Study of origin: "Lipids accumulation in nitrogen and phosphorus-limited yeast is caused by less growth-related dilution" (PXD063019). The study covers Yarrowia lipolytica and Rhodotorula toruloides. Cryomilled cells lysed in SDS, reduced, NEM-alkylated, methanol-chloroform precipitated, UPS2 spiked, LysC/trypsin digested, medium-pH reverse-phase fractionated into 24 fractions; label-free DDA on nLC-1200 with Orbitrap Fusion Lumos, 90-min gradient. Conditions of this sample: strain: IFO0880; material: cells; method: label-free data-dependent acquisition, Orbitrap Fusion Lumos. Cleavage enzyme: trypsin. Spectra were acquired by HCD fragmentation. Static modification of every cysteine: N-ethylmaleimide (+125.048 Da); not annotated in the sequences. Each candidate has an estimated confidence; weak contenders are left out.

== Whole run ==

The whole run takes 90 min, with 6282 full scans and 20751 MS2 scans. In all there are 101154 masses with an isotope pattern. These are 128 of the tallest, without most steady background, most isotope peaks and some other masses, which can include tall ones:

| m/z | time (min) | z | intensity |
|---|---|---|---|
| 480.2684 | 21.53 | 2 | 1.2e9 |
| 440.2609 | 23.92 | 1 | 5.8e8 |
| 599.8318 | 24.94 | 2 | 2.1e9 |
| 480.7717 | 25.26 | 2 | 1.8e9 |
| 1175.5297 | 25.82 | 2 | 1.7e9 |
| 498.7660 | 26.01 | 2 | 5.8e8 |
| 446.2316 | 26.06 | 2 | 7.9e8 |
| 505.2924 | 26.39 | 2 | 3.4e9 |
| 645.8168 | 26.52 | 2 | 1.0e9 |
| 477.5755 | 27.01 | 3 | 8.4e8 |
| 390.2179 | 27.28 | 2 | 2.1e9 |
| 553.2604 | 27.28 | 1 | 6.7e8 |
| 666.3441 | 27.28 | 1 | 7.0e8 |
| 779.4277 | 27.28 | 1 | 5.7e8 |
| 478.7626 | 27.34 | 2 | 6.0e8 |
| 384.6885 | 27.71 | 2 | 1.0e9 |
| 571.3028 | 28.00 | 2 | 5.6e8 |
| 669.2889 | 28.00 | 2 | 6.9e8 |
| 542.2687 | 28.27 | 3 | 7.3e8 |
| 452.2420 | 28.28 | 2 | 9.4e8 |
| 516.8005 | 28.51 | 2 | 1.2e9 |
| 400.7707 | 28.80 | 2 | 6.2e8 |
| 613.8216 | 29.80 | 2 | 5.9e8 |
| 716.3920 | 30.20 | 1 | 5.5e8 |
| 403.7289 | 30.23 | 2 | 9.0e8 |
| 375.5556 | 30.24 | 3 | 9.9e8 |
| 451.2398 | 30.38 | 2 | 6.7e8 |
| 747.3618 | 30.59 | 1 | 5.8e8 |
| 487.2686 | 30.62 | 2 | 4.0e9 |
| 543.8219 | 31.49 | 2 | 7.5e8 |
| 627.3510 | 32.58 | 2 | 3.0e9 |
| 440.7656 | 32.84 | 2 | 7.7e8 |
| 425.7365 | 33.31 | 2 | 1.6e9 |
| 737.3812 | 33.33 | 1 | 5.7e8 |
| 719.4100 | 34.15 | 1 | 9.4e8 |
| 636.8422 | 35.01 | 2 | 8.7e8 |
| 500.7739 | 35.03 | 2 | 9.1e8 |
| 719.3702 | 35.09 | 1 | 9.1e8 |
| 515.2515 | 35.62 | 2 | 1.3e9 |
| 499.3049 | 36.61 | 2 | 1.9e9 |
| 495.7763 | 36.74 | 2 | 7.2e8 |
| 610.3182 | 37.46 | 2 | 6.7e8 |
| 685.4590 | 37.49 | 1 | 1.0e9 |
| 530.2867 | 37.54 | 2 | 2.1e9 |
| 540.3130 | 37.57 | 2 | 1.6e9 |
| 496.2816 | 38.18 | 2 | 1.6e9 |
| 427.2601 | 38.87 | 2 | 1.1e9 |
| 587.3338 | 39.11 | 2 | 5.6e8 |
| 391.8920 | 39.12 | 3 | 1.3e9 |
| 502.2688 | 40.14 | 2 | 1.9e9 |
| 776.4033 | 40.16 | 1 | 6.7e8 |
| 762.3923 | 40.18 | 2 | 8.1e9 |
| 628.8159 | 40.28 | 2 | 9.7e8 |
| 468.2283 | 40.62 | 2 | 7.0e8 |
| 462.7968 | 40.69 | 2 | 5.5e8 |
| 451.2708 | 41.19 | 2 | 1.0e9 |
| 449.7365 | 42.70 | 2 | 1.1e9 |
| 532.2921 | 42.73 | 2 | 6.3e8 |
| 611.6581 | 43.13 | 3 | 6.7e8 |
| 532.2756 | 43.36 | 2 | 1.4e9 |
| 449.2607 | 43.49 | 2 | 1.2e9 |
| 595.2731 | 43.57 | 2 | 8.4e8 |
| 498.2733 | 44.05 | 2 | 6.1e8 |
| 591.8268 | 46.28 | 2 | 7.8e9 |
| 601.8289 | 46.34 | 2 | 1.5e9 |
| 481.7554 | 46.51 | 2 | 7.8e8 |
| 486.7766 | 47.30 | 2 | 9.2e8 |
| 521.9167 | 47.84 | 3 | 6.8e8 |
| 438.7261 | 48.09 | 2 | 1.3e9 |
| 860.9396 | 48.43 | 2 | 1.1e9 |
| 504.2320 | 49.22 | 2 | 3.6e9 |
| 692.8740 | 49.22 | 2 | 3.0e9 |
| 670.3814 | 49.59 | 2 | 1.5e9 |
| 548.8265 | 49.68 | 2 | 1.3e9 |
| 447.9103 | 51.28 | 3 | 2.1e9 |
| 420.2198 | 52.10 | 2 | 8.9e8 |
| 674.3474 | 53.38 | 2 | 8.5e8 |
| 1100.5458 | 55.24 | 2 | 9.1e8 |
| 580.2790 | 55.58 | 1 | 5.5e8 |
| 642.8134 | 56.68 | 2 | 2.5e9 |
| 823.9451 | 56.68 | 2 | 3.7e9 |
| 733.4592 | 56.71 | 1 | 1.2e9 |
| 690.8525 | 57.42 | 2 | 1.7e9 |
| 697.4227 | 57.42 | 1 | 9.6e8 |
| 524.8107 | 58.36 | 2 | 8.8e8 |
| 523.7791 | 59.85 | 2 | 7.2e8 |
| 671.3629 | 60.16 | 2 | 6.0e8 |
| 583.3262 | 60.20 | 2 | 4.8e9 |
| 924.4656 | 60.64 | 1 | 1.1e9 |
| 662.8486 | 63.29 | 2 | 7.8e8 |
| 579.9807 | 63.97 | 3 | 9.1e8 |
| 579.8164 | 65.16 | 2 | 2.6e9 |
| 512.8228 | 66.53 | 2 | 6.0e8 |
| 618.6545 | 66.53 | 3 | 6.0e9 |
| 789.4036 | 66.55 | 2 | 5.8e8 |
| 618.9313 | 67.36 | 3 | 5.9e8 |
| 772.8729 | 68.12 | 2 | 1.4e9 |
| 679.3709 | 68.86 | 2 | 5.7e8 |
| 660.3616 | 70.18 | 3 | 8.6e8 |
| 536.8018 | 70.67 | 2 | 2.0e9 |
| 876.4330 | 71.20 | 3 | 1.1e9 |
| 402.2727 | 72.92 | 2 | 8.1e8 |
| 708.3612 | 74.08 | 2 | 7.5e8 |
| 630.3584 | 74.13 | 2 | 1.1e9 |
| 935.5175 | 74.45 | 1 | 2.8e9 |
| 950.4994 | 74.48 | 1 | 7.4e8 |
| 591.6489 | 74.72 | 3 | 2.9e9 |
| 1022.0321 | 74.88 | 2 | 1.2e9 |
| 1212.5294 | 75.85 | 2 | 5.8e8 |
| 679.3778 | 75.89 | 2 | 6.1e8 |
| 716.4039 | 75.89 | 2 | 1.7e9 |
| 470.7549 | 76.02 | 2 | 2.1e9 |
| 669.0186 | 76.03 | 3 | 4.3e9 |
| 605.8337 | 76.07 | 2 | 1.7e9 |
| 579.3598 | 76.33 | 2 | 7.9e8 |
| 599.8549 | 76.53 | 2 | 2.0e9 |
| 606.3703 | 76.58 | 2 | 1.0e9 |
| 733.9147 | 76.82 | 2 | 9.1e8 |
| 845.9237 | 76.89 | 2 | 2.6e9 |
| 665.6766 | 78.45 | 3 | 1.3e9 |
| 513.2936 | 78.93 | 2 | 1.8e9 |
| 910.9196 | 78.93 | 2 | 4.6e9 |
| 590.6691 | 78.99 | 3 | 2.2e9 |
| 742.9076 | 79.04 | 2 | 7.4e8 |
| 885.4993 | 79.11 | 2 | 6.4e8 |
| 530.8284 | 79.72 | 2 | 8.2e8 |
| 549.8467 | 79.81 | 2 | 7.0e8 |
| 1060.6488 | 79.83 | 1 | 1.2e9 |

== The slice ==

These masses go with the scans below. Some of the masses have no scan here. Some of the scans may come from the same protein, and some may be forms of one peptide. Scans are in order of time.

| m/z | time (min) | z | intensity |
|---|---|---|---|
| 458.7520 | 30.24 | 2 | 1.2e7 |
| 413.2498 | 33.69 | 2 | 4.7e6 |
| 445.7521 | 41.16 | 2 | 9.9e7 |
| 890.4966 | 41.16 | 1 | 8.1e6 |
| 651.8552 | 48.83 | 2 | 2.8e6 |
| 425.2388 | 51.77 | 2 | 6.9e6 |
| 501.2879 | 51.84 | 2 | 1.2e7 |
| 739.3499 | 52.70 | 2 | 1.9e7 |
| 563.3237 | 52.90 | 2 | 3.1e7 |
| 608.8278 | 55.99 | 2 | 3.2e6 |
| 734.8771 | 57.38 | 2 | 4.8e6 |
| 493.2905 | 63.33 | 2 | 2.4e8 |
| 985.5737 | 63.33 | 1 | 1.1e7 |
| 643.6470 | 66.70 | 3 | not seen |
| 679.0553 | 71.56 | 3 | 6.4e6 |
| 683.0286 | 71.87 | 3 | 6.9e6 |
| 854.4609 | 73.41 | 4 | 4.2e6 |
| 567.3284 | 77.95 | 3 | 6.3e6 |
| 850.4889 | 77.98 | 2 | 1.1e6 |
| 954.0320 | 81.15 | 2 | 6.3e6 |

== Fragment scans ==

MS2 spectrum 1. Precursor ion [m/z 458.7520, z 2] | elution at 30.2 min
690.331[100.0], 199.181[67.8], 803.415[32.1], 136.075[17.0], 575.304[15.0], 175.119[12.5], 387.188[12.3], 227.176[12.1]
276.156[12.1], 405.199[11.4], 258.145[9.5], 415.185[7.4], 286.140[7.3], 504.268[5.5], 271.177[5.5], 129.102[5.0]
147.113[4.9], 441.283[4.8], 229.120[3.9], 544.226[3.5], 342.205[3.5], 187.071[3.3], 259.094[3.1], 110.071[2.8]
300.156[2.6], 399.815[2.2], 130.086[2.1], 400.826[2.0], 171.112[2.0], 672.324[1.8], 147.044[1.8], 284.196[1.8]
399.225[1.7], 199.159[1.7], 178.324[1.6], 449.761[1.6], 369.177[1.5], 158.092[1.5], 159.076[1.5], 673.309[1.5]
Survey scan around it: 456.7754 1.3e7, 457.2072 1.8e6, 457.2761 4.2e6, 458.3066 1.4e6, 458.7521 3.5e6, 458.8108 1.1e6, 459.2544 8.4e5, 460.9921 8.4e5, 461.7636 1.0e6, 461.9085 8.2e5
Assigned peaks: y1 +K (147.113) | y2 +E (276.156) | y3 +E (405.199) | y4 +V (504.268) | y5 +A (575.304) | y6 +D (690.331) | y7 +I (803.415) | b2 +II (227.176) | b3 +D (342.205) | y1-18 (129.102) | y1-17 (130.086) | y2-18 (258.145) | y3-18 (387.188) | y6-18 (672.324) | y6-17 (673.309) | a2 (199.181) | internal-DA-28 (159.076) | internal-AV (171.112) | internal-DA (187.071) | internal-ID (229.120) | internal-EE (259.094) | internal-DAV (286.140) | internal-IDA (300.156) | internal-IDAV (399.225) | internal-DAVE (415.185)
Putative IDs:
1. IIDAVEEK (99%)
From: Glycoside hydrolase, family 5 (Rt10032_c08g3677, A0A511KH10)

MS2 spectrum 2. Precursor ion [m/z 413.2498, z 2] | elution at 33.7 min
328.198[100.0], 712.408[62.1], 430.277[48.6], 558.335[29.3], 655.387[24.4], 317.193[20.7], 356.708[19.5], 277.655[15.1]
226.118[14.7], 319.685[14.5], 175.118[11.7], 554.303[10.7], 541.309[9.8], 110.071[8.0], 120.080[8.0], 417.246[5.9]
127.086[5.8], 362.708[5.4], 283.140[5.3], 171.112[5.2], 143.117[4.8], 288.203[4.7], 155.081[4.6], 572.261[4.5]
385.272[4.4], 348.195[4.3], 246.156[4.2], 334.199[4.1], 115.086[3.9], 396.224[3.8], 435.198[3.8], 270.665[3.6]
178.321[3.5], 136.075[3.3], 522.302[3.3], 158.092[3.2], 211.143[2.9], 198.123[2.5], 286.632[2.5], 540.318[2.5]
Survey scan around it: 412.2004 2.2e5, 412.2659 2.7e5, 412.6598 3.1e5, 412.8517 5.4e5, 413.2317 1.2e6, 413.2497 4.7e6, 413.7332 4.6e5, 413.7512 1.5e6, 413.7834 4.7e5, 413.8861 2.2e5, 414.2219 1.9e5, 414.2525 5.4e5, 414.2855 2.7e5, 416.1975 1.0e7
Assigned peaks: y1 +R (175.118) | y2 +A (246.156) | y3 +A (317.193) | y4 +L (430.277) | y5 +Q (558.335) | y6 +P (655.387) | y6^2 (328.198) | y7 +G (712.408) | y7^2 (356.708) | b2 +IG (171.112) | b4 +PQ (396.224) | y1-17 (158.092) | y5-17 (541.309) | y6-17^2 (319.685) | y7-17^2 (348.195) | a2 (143.117) | internal-GP-28 (127.086) | internal-GP (155.081) | internal-PQ-28 (198.123) | internal-PQ (226.118) | internal-GPQ (283.140)
Putative IDs:
1. IGPQLAAR (99%)
From: Nucleus protein (AAT19DRAFT_16226, A0A2T0A645)

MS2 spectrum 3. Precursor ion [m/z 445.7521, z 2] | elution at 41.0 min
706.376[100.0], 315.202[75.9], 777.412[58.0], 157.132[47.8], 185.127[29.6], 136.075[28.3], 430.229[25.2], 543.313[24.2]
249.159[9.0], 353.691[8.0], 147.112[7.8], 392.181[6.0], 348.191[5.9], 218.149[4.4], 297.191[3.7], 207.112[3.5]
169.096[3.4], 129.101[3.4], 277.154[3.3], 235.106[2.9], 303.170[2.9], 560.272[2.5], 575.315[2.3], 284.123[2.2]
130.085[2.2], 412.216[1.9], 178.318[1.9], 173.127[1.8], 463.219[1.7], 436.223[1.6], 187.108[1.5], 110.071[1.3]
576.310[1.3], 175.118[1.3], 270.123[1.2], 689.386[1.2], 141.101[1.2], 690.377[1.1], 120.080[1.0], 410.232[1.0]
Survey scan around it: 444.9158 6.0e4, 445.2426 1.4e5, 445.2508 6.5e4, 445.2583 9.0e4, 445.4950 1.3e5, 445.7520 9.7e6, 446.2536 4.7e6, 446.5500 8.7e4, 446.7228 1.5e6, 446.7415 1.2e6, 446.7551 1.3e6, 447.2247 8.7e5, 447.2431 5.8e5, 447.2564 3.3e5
Assigned peaks: y1 +K (147.112) | y2 +A (218.149) | y3 +P (315.202) | y4 +D (430.229) | y5 +I (543.313) | y6 +Y (706.376) | y6^2 (353.691) | y7 +A (777.412) | b2 +LA (185.127) | b3 +Y (348.191) | y1-18 (129.101) | y1-17 (130.085) | y3-18 (297.191) | y4-18 (412.216) | a2 (157.132) | internal-PA-28 (141.101) | internal-PA (169.096) | internal-AY-28 (207.112) | internal-AY (235.106) | internal-YI-28 (249.159) | internal-YI (277.154) | internal-DPA (284.123) | internal-YID (392.181) | internal-AYID (463.219) | imm. Y (136.075)
Putative IDs:
1. LAYIDPAK (99%)
From: BY PROTMAP: gi|472583649|gb|EMS21273.1| stress-induced-phosphoprotein 1 [Rhodosporidium toruloides NP11] gi|647403308|emb|CDR49450.1| RHTO0S26e02036g1_1 [Rhodosporidium toruloides] (FGENESH: predicted gene_4.209, A0A0K3CDB1)

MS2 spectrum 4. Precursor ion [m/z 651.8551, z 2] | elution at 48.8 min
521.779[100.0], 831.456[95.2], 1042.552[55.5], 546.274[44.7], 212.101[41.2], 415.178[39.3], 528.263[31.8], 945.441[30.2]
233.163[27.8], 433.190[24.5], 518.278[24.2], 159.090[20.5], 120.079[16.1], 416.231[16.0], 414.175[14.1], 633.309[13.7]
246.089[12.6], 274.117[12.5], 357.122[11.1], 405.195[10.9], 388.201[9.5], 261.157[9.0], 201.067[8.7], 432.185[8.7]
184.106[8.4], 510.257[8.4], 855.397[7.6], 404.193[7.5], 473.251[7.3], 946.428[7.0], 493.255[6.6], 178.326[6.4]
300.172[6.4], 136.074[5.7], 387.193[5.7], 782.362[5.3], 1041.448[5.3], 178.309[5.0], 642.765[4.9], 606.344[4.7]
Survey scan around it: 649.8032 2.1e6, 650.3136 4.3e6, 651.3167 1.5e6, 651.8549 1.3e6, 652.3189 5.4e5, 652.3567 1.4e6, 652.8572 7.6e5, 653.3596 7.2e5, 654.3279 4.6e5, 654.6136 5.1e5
Assigned peaks: y5 (493.255) | y6 +I (606.344) | y8 +PQ (831.456) | y8^2 (416.231) | y9^2 +N (473.251) | y10 +P (1042.552) | y10^2 (521.779) | b2 +FL (261.157) | a2 (233.163) | internal-PN-28 (184.106) | internal-PN (212.101) | imm. F (120.079)
Putative IDs:
1. FLPNPQITSASK (85%)
From: Transmembrane protein (FGENESH: predicted gene_6.529, A0A0K3CKL0)

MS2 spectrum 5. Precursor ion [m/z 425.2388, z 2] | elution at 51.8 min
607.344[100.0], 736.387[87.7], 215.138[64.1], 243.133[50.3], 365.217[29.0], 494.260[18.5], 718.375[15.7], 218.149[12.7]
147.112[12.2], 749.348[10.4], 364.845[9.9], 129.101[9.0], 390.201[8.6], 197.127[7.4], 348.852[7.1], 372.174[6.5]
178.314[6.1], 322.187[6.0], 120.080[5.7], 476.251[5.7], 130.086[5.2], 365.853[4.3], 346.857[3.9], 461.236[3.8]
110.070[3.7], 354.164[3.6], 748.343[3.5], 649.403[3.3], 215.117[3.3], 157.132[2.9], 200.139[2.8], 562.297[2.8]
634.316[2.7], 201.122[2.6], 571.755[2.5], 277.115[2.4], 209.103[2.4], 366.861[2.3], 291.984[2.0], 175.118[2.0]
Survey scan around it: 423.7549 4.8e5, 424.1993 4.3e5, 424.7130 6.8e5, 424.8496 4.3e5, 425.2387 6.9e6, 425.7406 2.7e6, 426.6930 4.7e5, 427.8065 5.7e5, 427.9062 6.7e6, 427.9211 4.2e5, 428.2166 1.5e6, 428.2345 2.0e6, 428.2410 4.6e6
Assigned peaks: y1 +K (147.112) | y2 +A (218.149) | y3 +F (365.217) | y4 +E (494.260) | y5 +I (607.344) | y6 +E (736.387) | b2 +IE (243.133) | y1-18 (129.101) | y1-17 (130.086) | y2-18 (200.139) | y2-17 (201.122) | y4-18 (476.251) | y6-18 (718.375) | a2 (215.138) | internal-EF (277.115) | internal-EIE-18 (354.164) | internal-EIE (372.174) | internal-IEF (390.201) | internal-IEFA (461.236) | imm. F (120.080)
Putative IDs:
1. IEIEFAK (98%)
From: BY PROTMAP: gi|647401031|emb|CDR46961.1| RHTO0S13e04104g1_1 [Rhodosporidium toruloides] (FGENESH: predicted gene_18.59, A0A0K3CS35)

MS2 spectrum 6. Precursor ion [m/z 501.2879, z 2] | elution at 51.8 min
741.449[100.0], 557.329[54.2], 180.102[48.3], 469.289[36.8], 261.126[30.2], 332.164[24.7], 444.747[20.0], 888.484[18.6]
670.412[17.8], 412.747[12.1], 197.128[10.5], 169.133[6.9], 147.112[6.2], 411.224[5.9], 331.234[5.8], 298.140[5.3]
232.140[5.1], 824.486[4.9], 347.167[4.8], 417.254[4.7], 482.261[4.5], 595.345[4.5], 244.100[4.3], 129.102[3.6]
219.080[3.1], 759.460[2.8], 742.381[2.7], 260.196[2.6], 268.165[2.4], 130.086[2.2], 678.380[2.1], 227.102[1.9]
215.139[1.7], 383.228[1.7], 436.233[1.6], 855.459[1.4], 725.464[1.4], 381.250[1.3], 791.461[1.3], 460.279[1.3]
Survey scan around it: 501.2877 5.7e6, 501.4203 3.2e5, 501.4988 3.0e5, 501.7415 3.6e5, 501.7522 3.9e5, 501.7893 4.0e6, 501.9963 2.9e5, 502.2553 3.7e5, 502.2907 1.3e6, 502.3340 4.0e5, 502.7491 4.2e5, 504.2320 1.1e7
Assigned peaks: y1 +K (147.112) | y2 +L (260.196) | y3 +A (331.234) | y4 +E (460.279) | y5 +P (557.329) | y6 +L (670.412) | y7 +A (741.449) | y8 +M(+15.99) (888.484) | y8^2 (444.747) | b2 +LM(+15.99) (261.126) | b3 +A (332.164) | b7 (742.381) | b8 +L (855.459) | y1-18 (129.102) | y1-17 (130.086) | y8-64 (824.486) | y8-64^2 (412.747) | y8-17^2 (436.233) | b2-64 (197.128) | b3-64 (268.165) | b4-64 (381.250) | b7-64 (678.380) | b8-64 (791.461) | precursor-64^2 (469.289) | internal-M(+15.99)A (219.080) | internal-PE (227.102) | internal-PEA (298.140) | internal-ALPE (411.224)
Putative IDs:
1. LM(+15.99)ALPEALK (99%)
From: BY PROTMAP: gi|472583649|gb|EMS21273.1| stress-induced-phosphoprotein 1 [Rhodosporidium toruloides NP11] gi|647403308|emb|CDR49450.1| RHTO0S26e02036g1_1 [Rhodosporidium toruloides] (FGENESH: predicted gene_4.209, A0A0K3CDB1)

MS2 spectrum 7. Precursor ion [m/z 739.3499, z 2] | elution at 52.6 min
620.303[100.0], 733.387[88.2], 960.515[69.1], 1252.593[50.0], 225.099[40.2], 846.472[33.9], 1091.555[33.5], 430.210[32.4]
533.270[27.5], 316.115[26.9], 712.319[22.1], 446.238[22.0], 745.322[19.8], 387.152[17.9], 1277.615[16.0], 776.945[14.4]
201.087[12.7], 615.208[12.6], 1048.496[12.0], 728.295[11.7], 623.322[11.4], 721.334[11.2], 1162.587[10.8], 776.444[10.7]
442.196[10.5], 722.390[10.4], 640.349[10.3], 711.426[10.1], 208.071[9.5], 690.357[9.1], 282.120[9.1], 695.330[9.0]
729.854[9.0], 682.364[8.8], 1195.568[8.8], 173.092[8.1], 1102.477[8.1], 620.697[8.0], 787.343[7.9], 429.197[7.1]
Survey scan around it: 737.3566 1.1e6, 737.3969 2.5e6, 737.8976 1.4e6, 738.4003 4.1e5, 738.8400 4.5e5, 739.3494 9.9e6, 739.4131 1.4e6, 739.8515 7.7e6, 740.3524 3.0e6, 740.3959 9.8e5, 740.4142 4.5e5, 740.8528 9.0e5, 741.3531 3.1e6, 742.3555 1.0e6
Assigned peaks: y4 (446.238) | y5 +S (533.270) | y6 +S (620.303) | y7 +I (733.387) | y8 +L (846.472) | y9 +N (960.515) | y10 +M (1091.555) | y11 +A (1162.587) | y12 +D (1277.615) | b2 +AE (201.087) | b3 +D (316.115) | b4 +A (387.152) | b7 +MNL (745.322) | b6-17 (615.208) | b7-17 (728.295) | a2 (173.092) | internal-AMNL (430.210)
Putative IDs:
1. AEDAMNLISSPSSR (99%)
From: Proteophosphoglycan ppg4 (FGENESH: predicted gene_7.2, A0A0K3CKM2)

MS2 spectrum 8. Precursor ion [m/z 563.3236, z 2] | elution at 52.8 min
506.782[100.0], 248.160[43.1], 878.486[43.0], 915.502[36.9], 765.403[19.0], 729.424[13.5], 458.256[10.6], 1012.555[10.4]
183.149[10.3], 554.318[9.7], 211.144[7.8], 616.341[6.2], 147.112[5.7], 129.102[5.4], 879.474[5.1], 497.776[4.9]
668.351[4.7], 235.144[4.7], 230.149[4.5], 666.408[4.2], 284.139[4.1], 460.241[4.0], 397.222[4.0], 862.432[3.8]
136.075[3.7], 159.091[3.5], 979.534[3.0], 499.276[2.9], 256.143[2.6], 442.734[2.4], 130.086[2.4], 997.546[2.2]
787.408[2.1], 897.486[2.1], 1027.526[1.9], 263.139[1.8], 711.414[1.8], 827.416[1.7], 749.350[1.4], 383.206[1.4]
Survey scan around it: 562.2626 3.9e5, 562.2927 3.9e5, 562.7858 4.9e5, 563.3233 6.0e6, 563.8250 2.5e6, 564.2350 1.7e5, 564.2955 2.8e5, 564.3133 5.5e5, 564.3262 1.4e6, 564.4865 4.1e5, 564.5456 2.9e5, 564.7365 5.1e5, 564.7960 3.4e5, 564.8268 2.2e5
Assigned peaks: none made
Putative IDs: no reliable match

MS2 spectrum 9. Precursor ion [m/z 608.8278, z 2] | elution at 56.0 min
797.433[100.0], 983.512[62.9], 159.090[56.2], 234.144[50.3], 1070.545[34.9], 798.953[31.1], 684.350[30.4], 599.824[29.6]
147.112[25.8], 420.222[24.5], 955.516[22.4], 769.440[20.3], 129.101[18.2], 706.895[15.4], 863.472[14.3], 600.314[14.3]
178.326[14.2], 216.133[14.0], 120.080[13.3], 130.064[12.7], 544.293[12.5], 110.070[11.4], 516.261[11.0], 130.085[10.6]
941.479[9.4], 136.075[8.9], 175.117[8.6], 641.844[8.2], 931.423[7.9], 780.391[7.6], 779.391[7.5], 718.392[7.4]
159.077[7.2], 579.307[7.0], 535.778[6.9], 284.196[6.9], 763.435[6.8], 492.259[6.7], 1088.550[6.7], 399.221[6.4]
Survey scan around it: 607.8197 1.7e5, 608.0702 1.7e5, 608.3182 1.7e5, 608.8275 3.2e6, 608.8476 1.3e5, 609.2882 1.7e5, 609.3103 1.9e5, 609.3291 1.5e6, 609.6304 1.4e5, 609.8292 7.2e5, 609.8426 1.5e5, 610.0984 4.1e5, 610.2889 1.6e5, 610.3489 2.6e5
Assigned peaks: y1 +K (147.112) | y2 +S (234.144) | y3 +W (420.222) | b4 (516.261) | b6 +PA (684.350) | b7 +L (797.433) | b7^2 (399.221) | b8 +W (983.512) | b8^2 (492.259) | b9 +S (1070.545) | b9^2 (535.778) | y1-18 (129.101) | y1-17 (130.085) | y2-18 (216.133) | a7 (769.440) | a8 (955.516) | precursor-18^2 (599.824) | precursor-17^2 (600.314) | imm. W (159.090)
Putative IDs:
1. RVEMPALWSK (99%)
From: Nucleus protein (AAT19DRAFT_16226, A0A2T0A645)

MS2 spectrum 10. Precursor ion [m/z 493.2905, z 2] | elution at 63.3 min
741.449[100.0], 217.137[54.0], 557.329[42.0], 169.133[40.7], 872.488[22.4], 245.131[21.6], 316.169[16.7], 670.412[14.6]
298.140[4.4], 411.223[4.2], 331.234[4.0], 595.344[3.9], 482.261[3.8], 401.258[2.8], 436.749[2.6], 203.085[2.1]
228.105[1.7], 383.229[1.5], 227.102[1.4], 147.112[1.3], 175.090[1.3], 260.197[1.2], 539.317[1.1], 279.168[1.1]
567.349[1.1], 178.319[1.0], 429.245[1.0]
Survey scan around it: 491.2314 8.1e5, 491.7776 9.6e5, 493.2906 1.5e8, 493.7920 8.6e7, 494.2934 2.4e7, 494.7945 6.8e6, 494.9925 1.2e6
Relative to scan 6, this peptide measures about 15.99 Da lighter. The peaks in common include that scan's y1, y2, y3, y5, y6 and y7. Moved by the same mass, divided by the ion's charge: that scan's b2 to 245.131, b3 to 316.169, y8 to 872.488, y8^2 to 436.749.
Assigned peaks: y1 +K (147.112) | y2 +L (260.197) | y3 +A (331.234) | y5 +PE (557.329) | y5^2 (279.168) | y6 +L (670.412) | y7 +A (741.449) | y8 +M (872.488) | y8^2 (436.749) | b2 +LM (245.131) | b3 +A (316.169) | y5-18 (539.317) | a2 (217.137) | internal-MA-28 (175.090) | internal-MA (203.085) | internal-PE (227.102) | internal-PEA (298.140) | internal-ALPE (411.223)
Putative IDs:
1. LMALPEALK (99%)
From: BY PROTMAP: gi|472583649|gb|EMS21273.1| stress-induced-phosphoprotein 1 [Rhodosporidium toruloides NP11] gi|647403308|emb|CDR49450.1| RHTO0S26e02036g1_1 [Rhodosporidium toruloides] (FGENESH: predicted gene_4.209, A0A0K3CDB1)

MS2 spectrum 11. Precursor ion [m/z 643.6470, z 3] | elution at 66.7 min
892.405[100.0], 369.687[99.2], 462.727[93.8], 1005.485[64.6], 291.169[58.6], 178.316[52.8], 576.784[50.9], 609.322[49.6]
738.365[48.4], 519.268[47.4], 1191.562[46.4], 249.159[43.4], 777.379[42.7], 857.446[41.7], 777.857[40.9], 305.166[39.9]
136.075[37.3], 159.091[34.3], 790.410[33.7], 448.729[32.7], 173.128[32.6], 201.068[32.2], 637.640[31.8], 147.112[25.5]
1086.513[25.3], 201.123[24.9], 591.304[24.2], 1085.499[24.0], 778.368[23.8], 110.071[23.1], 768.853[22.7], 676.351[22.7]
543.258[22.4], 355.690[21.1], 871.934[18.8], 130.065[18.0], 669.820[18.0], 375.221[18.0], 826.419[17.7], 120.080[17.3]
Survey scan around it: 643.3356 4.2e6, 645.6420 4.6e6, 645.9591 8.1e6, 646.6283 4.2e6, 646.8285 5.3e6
Assigned peaks: y1 +K (147.112) | y5 (591.304) | y6 +W (777.379) | y7 +D (892.405) | y8 +L (1005.485) | y9 +W (1191.562) | b5 (609.322) | b5^2 (305.166) | b6 +E (738.365) | b6^2 (369.687) | b7^2 +W (462.727) | b8^2 +L (519.268) | b9^2 +D (576.784) | b10^2 +W (669.820) | b12^2 +SE (777.857) | b12-18^2 (768.853) | precursor-18^3 (637.640) | imm. H (110.071) | imm. F (120.080) | imm. W (159.091)
Putative IDs:
1. ARFPHEWLDWSEVEK (99%)
From: RHTO0S11e03136g1_1 (RHTO0S_11e03136g, A0A061BFB0)

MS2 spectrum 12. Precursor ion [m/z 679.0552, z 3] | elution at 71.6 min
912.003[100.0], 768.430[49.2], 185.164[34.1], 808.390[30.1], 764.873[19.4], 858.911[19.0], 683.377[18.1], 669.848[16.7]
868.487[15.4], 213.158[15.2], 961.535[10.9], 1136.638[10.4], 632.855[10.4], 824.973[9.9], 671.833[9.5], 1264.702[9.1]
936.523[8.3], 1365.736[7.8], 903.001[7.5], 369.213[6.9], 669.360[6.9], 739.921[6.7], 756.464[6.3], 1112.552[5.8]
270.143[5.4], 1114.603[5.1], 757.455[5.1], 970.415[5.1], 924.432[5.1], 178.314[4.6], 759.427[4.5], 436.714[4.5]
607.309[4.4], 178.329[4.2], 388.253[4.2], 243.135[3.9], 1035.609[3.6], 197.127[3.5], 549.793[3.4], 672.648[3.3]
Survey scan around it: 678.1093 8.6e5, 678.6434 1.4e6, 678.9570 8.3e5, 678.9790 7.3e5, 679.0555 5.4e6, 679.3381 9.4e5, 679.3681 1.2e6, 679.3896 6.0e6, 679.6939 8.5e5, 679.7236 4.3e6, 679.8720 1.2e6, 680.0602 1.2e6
Assigned peaks: y8 (936.523) | y9 +V (1035.609) | y10 +T (1136.638) | y12 +GA (1264.702) | y12^2 (632.855) | y13 +T (1365.736) | y13^2 (683.377) | y14^2 +L (739.921) | y15^2 +G (768.430) | y16^2 +L (824.973) | y17^2 +S (868.487) | y18^2 +S (912.003) | y19^2 +V (961.535) | b2 +IV (213.158) | y15-18^2 (759.427) | y18-18^2 (903.001) | b4-18 (369.213) | a2 (185.164)
Putative IDs:
1. IVSSLGLTGATVSSLQAFRK (99%)
From: ATP synthase subunit d, mitochondrial (ATP7, Q6CFH9, Yarrowia lipolytica)

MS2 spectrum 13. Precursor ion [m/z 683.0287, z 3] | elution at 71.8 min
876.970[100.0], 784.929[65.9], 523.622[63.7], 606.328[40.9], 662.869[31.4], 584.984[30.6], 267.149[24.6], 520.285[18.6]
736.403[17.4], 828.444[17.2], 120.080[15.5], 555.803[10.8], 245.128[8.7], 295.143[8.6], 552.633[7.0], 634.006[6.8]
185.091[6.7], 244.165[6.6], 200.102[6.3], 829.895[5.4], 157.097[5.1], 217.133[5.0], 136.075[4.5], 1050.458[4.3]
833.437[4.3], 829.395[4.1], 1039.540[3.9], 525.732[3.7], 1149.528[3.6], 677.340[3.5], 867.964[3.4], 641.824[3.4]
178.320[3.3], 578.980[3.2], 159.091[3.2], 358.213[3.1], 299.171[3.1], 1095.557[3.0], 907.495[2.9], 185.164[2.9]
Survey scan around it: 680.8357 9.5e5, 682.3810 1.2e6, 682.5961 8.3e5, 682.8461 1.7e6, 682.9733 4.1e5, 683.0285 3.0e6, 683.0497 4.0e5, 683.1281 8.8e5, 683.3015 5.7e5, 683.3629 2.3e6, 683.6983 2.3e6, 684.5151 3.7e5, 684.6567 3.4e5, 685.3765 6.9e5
Assigned peaks: y10^2 (520.285) | y11^2 +A (555.803) | y12^2 +T (606.328) | y13^2 +I (662.869) | y14^2 +F (736.403) | y15^2 +P (784.929) | y16^2 +S (828.444) | y16^3 (552.633) | y17^2 +P (876.970) | y17^3 (584.984) | y18^3 +F (634.006) | b2 +FF (295.143) | y17-18^2 (867.964) | a2 (267.149) | internal-PS-28 (157.097) | internal-PS (185.091) | internal-FP-28 (217.133) | internal-FP (245.128) | internal-PFI (358.213) | imm. F (120.080)
Putative IDs:
1. FFPSPFITAPPTASAPSRR (90%)
From: FGENESH: predicted gene_7.461 protein (FGENESH: predicted gene_7.461, A0A0K3CI88)

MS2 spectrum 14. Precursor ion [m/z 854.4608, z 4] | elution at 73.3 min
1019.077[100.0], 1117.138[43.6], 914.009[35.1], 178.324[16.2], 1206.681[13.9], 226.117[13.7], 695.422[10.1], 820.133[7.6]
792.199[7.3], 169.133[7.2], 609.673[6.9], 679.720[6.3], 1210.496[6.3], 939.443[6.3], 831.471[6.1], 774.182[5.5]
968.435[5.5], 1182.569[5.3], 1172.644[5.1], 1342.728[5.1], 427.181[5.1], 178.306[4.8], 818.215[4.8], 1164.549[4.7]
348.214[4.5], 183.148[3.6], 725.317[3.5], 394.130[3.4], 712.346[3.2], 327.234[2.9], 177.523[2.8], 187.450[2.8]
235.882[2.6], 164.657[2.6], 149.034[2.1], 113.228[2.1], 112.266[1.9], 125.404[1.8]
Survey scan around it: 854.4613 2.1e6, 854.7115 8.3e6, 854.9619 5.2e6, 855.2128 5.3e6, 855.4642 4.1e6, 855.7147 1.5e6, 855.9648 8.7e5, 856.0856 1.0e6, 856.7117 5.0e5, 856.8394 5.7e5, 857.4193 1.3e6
Assigned peaks: y6 (695.422) | y6^2 (348.214) | y11 (1206.681) | y17^2 (914.009) | y17^3 (609.673) | y19^2 +PL (1019.077) | y19^3 (679.720) | y21^2 +PV (1117.138) | y23^3 +PQ (820.133) | b7 (712.346) | b12 (1182.569) | y22-17^2 (1172.644) | b10-18 (939.443) | b12-18 (1164.549) | internal-PQ (226.117) | internal-PAEE (427.181)
Putative IDs:
1. LTPAEEAASSPQPVPLPSSVLHPDSLVPPKPTR (60%)
From: Transmembrane protein (FGENESH: predicted gene_6.529, A0A0K3CKL0), if the peptide is right

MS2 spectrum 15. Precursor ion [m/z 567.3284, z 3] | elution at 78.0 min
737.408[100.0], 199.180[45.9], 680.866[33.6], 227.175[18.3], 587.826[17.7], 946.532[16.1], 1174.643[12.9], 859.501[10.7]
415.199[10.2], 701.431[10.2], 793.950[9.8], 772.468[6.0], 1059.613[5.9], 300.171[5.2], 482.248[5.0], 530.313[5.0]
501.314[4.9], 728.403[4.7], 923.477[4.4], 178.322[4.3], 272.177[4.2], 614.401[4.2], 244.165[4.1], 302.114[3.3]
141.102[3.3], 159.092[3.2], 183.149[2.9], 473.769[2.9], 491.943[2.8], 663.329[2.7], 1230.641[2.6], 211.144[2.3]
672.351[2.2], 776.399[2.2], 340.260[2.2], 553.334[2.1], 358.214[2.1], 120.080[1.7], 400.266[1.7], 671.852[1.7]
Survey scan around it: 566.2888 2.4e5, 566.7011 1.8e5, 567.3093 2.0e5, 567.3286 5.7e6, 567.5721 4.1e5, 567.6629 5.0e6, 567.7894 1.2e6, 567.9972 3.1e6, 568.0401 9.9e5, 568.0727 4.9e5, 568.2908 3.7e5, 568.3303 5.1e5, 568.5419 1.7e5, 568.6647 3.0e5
Assigned peaks: y2 +PK (244.165) | y3 +R (400.266) | y4 +T (501.314) | y5 +L (614.401) | y6 +S (701.431) | y7 +A (772.468) | y8 +S (859.501) | y9 +S (946.532) | y9^2 (473.769) | y10 +L (1059.613) | y10^2 (530.313) | y11 +D (1174.643) | y11^2 (587.826) | y12^2 +W (680.866) | y13^2 +L (737.408) | y13^3 (491.943) | y14^2 +I (793.950) | b2 +LI (227.175) | b3 +L (340.260) | y12-17^2 (672.351) | y13-18^2 (728.403) | a2 (199.180) | internal-LW-28 (272.177) | internal-LW (300.171) | internal-WD (302.114) | internal-LWD (415.199) | imm. W (159.092)
Putative IDs:
1. LILWDLSSASLTRPK (99%)
From: Glycoside hydrolase, family 5 (Rt10032_c08g3677, A0A511KH10)

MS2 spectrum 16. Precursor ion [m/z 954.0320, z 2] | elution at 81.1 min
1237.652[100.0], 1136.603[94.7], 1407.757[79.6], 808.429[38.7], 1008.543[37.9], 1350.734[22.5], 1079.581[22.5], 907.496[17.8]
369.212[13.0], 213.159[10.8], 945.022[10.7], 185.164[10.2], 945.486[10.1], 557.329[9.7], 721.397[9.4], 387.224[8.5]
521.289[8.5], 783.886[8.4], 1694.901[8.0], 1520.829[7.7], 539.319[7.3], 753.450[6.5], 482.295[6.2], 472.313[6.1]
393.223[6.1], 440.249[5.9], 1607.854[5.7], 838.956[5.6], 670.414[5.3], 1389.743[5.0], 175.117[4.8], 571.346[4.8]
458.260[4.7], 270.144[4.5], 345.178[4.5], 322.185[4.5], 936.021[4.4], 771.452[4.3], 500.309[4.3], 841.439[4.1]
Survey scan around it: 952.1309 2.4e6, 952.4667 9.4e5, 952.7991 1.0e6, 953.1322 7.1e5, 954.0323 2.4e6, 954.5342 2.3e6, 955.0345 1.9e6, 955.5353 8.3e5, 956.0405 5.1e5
Relative to scan 12, this peptide measures about 128.09 Da lighter. The peaks in common include that scan's b2. Moved by the same mass: that scan's y8 to 808.429 (y7 here), y9 to 907.496 (y8 here), y10 to 1008.543 (y9 here), y12 to 1136.603 (y11 here), y13 to 1237.652 (y12 here).
Assigned peaks: y1 +R (175.117) | y2 +F (322.185) | y3 +A (393.223) | y6 +SLQ (721.397) | y7 +S (808.429) | y8 +V (907.496) | y9 +T (1008.543) | y10 +A (1079.581) | y11 +G (1136.603) | y12 +T (1237.652) | y13 +L (1350.734) | y14 +G (1407.757) | y15 +L (1520.829) | y17 +SS (1694.901) | b2 +IV (213.159) | b4 +SS (387.224) | b5 +L (500.309) | b6 +G (557.329) | b7 +L (670.414) | b8 +T (771.452) | y14-18 (1389.743) | y17-18^2 (838.956) | b4-18 (369.212) | b5-18 (482.295) | b6-18 (539.319) | b8-18 (753.450) | a2 (185.164) | a5 (472.313) | precursor-18^2 (945.022) | internal-SSLG (345.178)
Putative IDs:
1. IVSSLGLTGATVSSLQAFR (99%)
From: ATP synthase subunit d, mitochondrial (ATP7, Q6CFH9, Yarrowia lipolytica)

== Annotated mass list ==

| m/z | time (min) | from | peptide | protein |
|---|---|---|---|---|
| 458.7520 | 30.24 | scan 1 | IIDAVEEK | Glycoside hydrolase, family 5 (A0A511KH10) |
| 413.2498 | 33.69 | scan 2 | IGPQLAAR | Nucleus protein (A0A2T0A645) |
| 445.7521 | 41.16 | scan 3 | LAYIDPAK | BY PROTMAP: gi|472583649|gb|EMS21273.1| stress-induced-phosphoprotein 1 [Rhodosporidium toruloides NP11] gi|647403308|emb|CDR49450.1| RHTO0S26e02036g1_1 [Rhodosporidium toruloides] (A0A0K3CDB1) |
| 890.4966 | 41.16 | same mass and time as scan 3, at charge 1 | LAYIDPAK | BY PROTMAP: gi|472583649|gb|EMS21273.1| stress-induced-phosphoprotein 1 [Rhodosporidium toruloides NP11] gi|647403308|emb|CDR49450.1| RHTO0S26e02036g1_1 [Rhodosporidium toruloides] (A0A0K3CDB1) |
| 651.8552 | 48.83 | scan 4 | FLPNPQITSASK | Transmembrane protein (A0A0K3CKL0) |
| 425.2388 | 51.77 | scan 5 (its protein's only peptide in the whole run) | IEIEFAK | BY PROTMAP: gi|647401031|emb|CDR46961.1| RHTO0S13e04104g1_1 [Rhodosporidium toruloides] (A0A0K3CS35) (rests on one peptide) |
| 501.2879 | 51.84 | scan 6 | LM(+15.99)ALPEALK | BY PROTMAP: gi|472583649|gb|EMS21273.1| stress-induced-phosphoprotein 1 [Rhodosporidium toruloides NP11] gi|647403308|emb|CDR49450.1| RHTO0S26e02036g1_1 [Rhodosporidium toruloides] (A0A0K3CDB1) |
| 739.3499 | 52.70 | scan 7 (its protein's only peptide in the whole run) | AEDAMNLISSPSSR | Proteophosphoglycan ppg4 (A0A0K3CKM2) (rests on one peptide) |
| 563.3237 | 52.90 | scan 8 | unknown | - |
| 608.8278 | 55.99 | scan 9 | RVEMPALWSK | Nucleus protein (A0A2T0A645) |
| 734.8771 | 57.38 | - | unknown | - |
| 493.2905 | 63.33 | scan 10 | LMALPEALK | BY PROTMAP: gi|472583649|gb|EMS21273.1| stress-induced-phosphoprotein 1 [Rhodosporidium toruloides NP11] gi|647403308|emb|CDR49450.1| RHTO0S26e02036g1_1 [Rhodosporidium toruloides] (A0A0K3CDB1) |
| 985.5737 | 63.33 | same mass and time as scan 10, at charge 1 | LMALPEALK | BY PROTMAP: gi|472583649|gb|EMS21273.1| stress-induced-phosphoprotein 1 [Rhodosporidium toruloides NP11] gi|647403308|emb|CDR49450.1| RHTO0S26e02036g1_1 [Rhodosporidium toruloides] (A0A0K3CDB1) |
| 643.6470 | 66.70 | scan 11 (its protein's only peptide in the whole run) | ARFPHEWLDWSEVEK | RHTO0S11e03136g1_1 (A0A061BFB0) (rests on one peptide) |
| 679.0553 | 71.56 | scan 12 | IVSSLGLTGATVSSLQAFRK | ATP7 |
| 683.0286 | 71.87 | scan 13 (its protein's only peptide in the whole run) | FFPSPFITAPPTASAPSRR | FGENESH: predicted gene_7.461 protein (A0A0K3CI88) (rests on one peptide) |
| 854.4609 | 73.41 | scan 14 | LTPAEEAASSPQPVPLPSSVLHPDSLVPPKPTR (uncertain) | Transmembrane protein (A0A0K3CKL0), if the peptide is right |
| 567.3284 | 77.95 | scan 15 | LILWDLSSASLTRPK | Glycoside hydrolase, family 5 (A0A511KH10) |
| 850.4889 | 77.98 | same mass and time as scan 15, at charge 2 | LILWDLSSASLTRPK | Glycoside hydrolase, family 5 (A0A511KH10) |
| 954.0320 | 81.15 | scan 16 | IVSSLGLTGATVSSLQAFR | ATP7 |

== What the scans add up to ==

- Scans 1 and 15: 2 peptides of Glycoside hydrolase, family 5 (Rt10032_c08g3677, A0A511KH10). These scans cover residues 343-350 and 430-444 of its 1389 residues.
- Scans 2 and 9: 2 peptides of Nucleus protein (AAT19DRAFT_16226, A0A2T0A645). These scans cover residues 562-571 and 759-766 of its 829 residues.
- Scans 3, 6 and 10: 2 peptides of BY PROTMAP: gi|472583649|gb|EMS21273.1| stress-induced-phosphoprotein 1 [Rhodosporidium toruloides NP11] gi|647403308|emb|CDR49450.1| RHTO0S26e02036g1_1 [Rhodosporidium toruloides] (FGENESH: predicted gene_4.209, A0A0K3CDB1). These scans cover residues 136-143 and 191-199 of its 335 residues.
- Scans 12 and 16: 2 peptides of ATP synthase subunit d, mitochondrial (ATP7, Q6CFH9, Yarrowia lipolytica). These scans cover residues 18-37 of its 176 residues.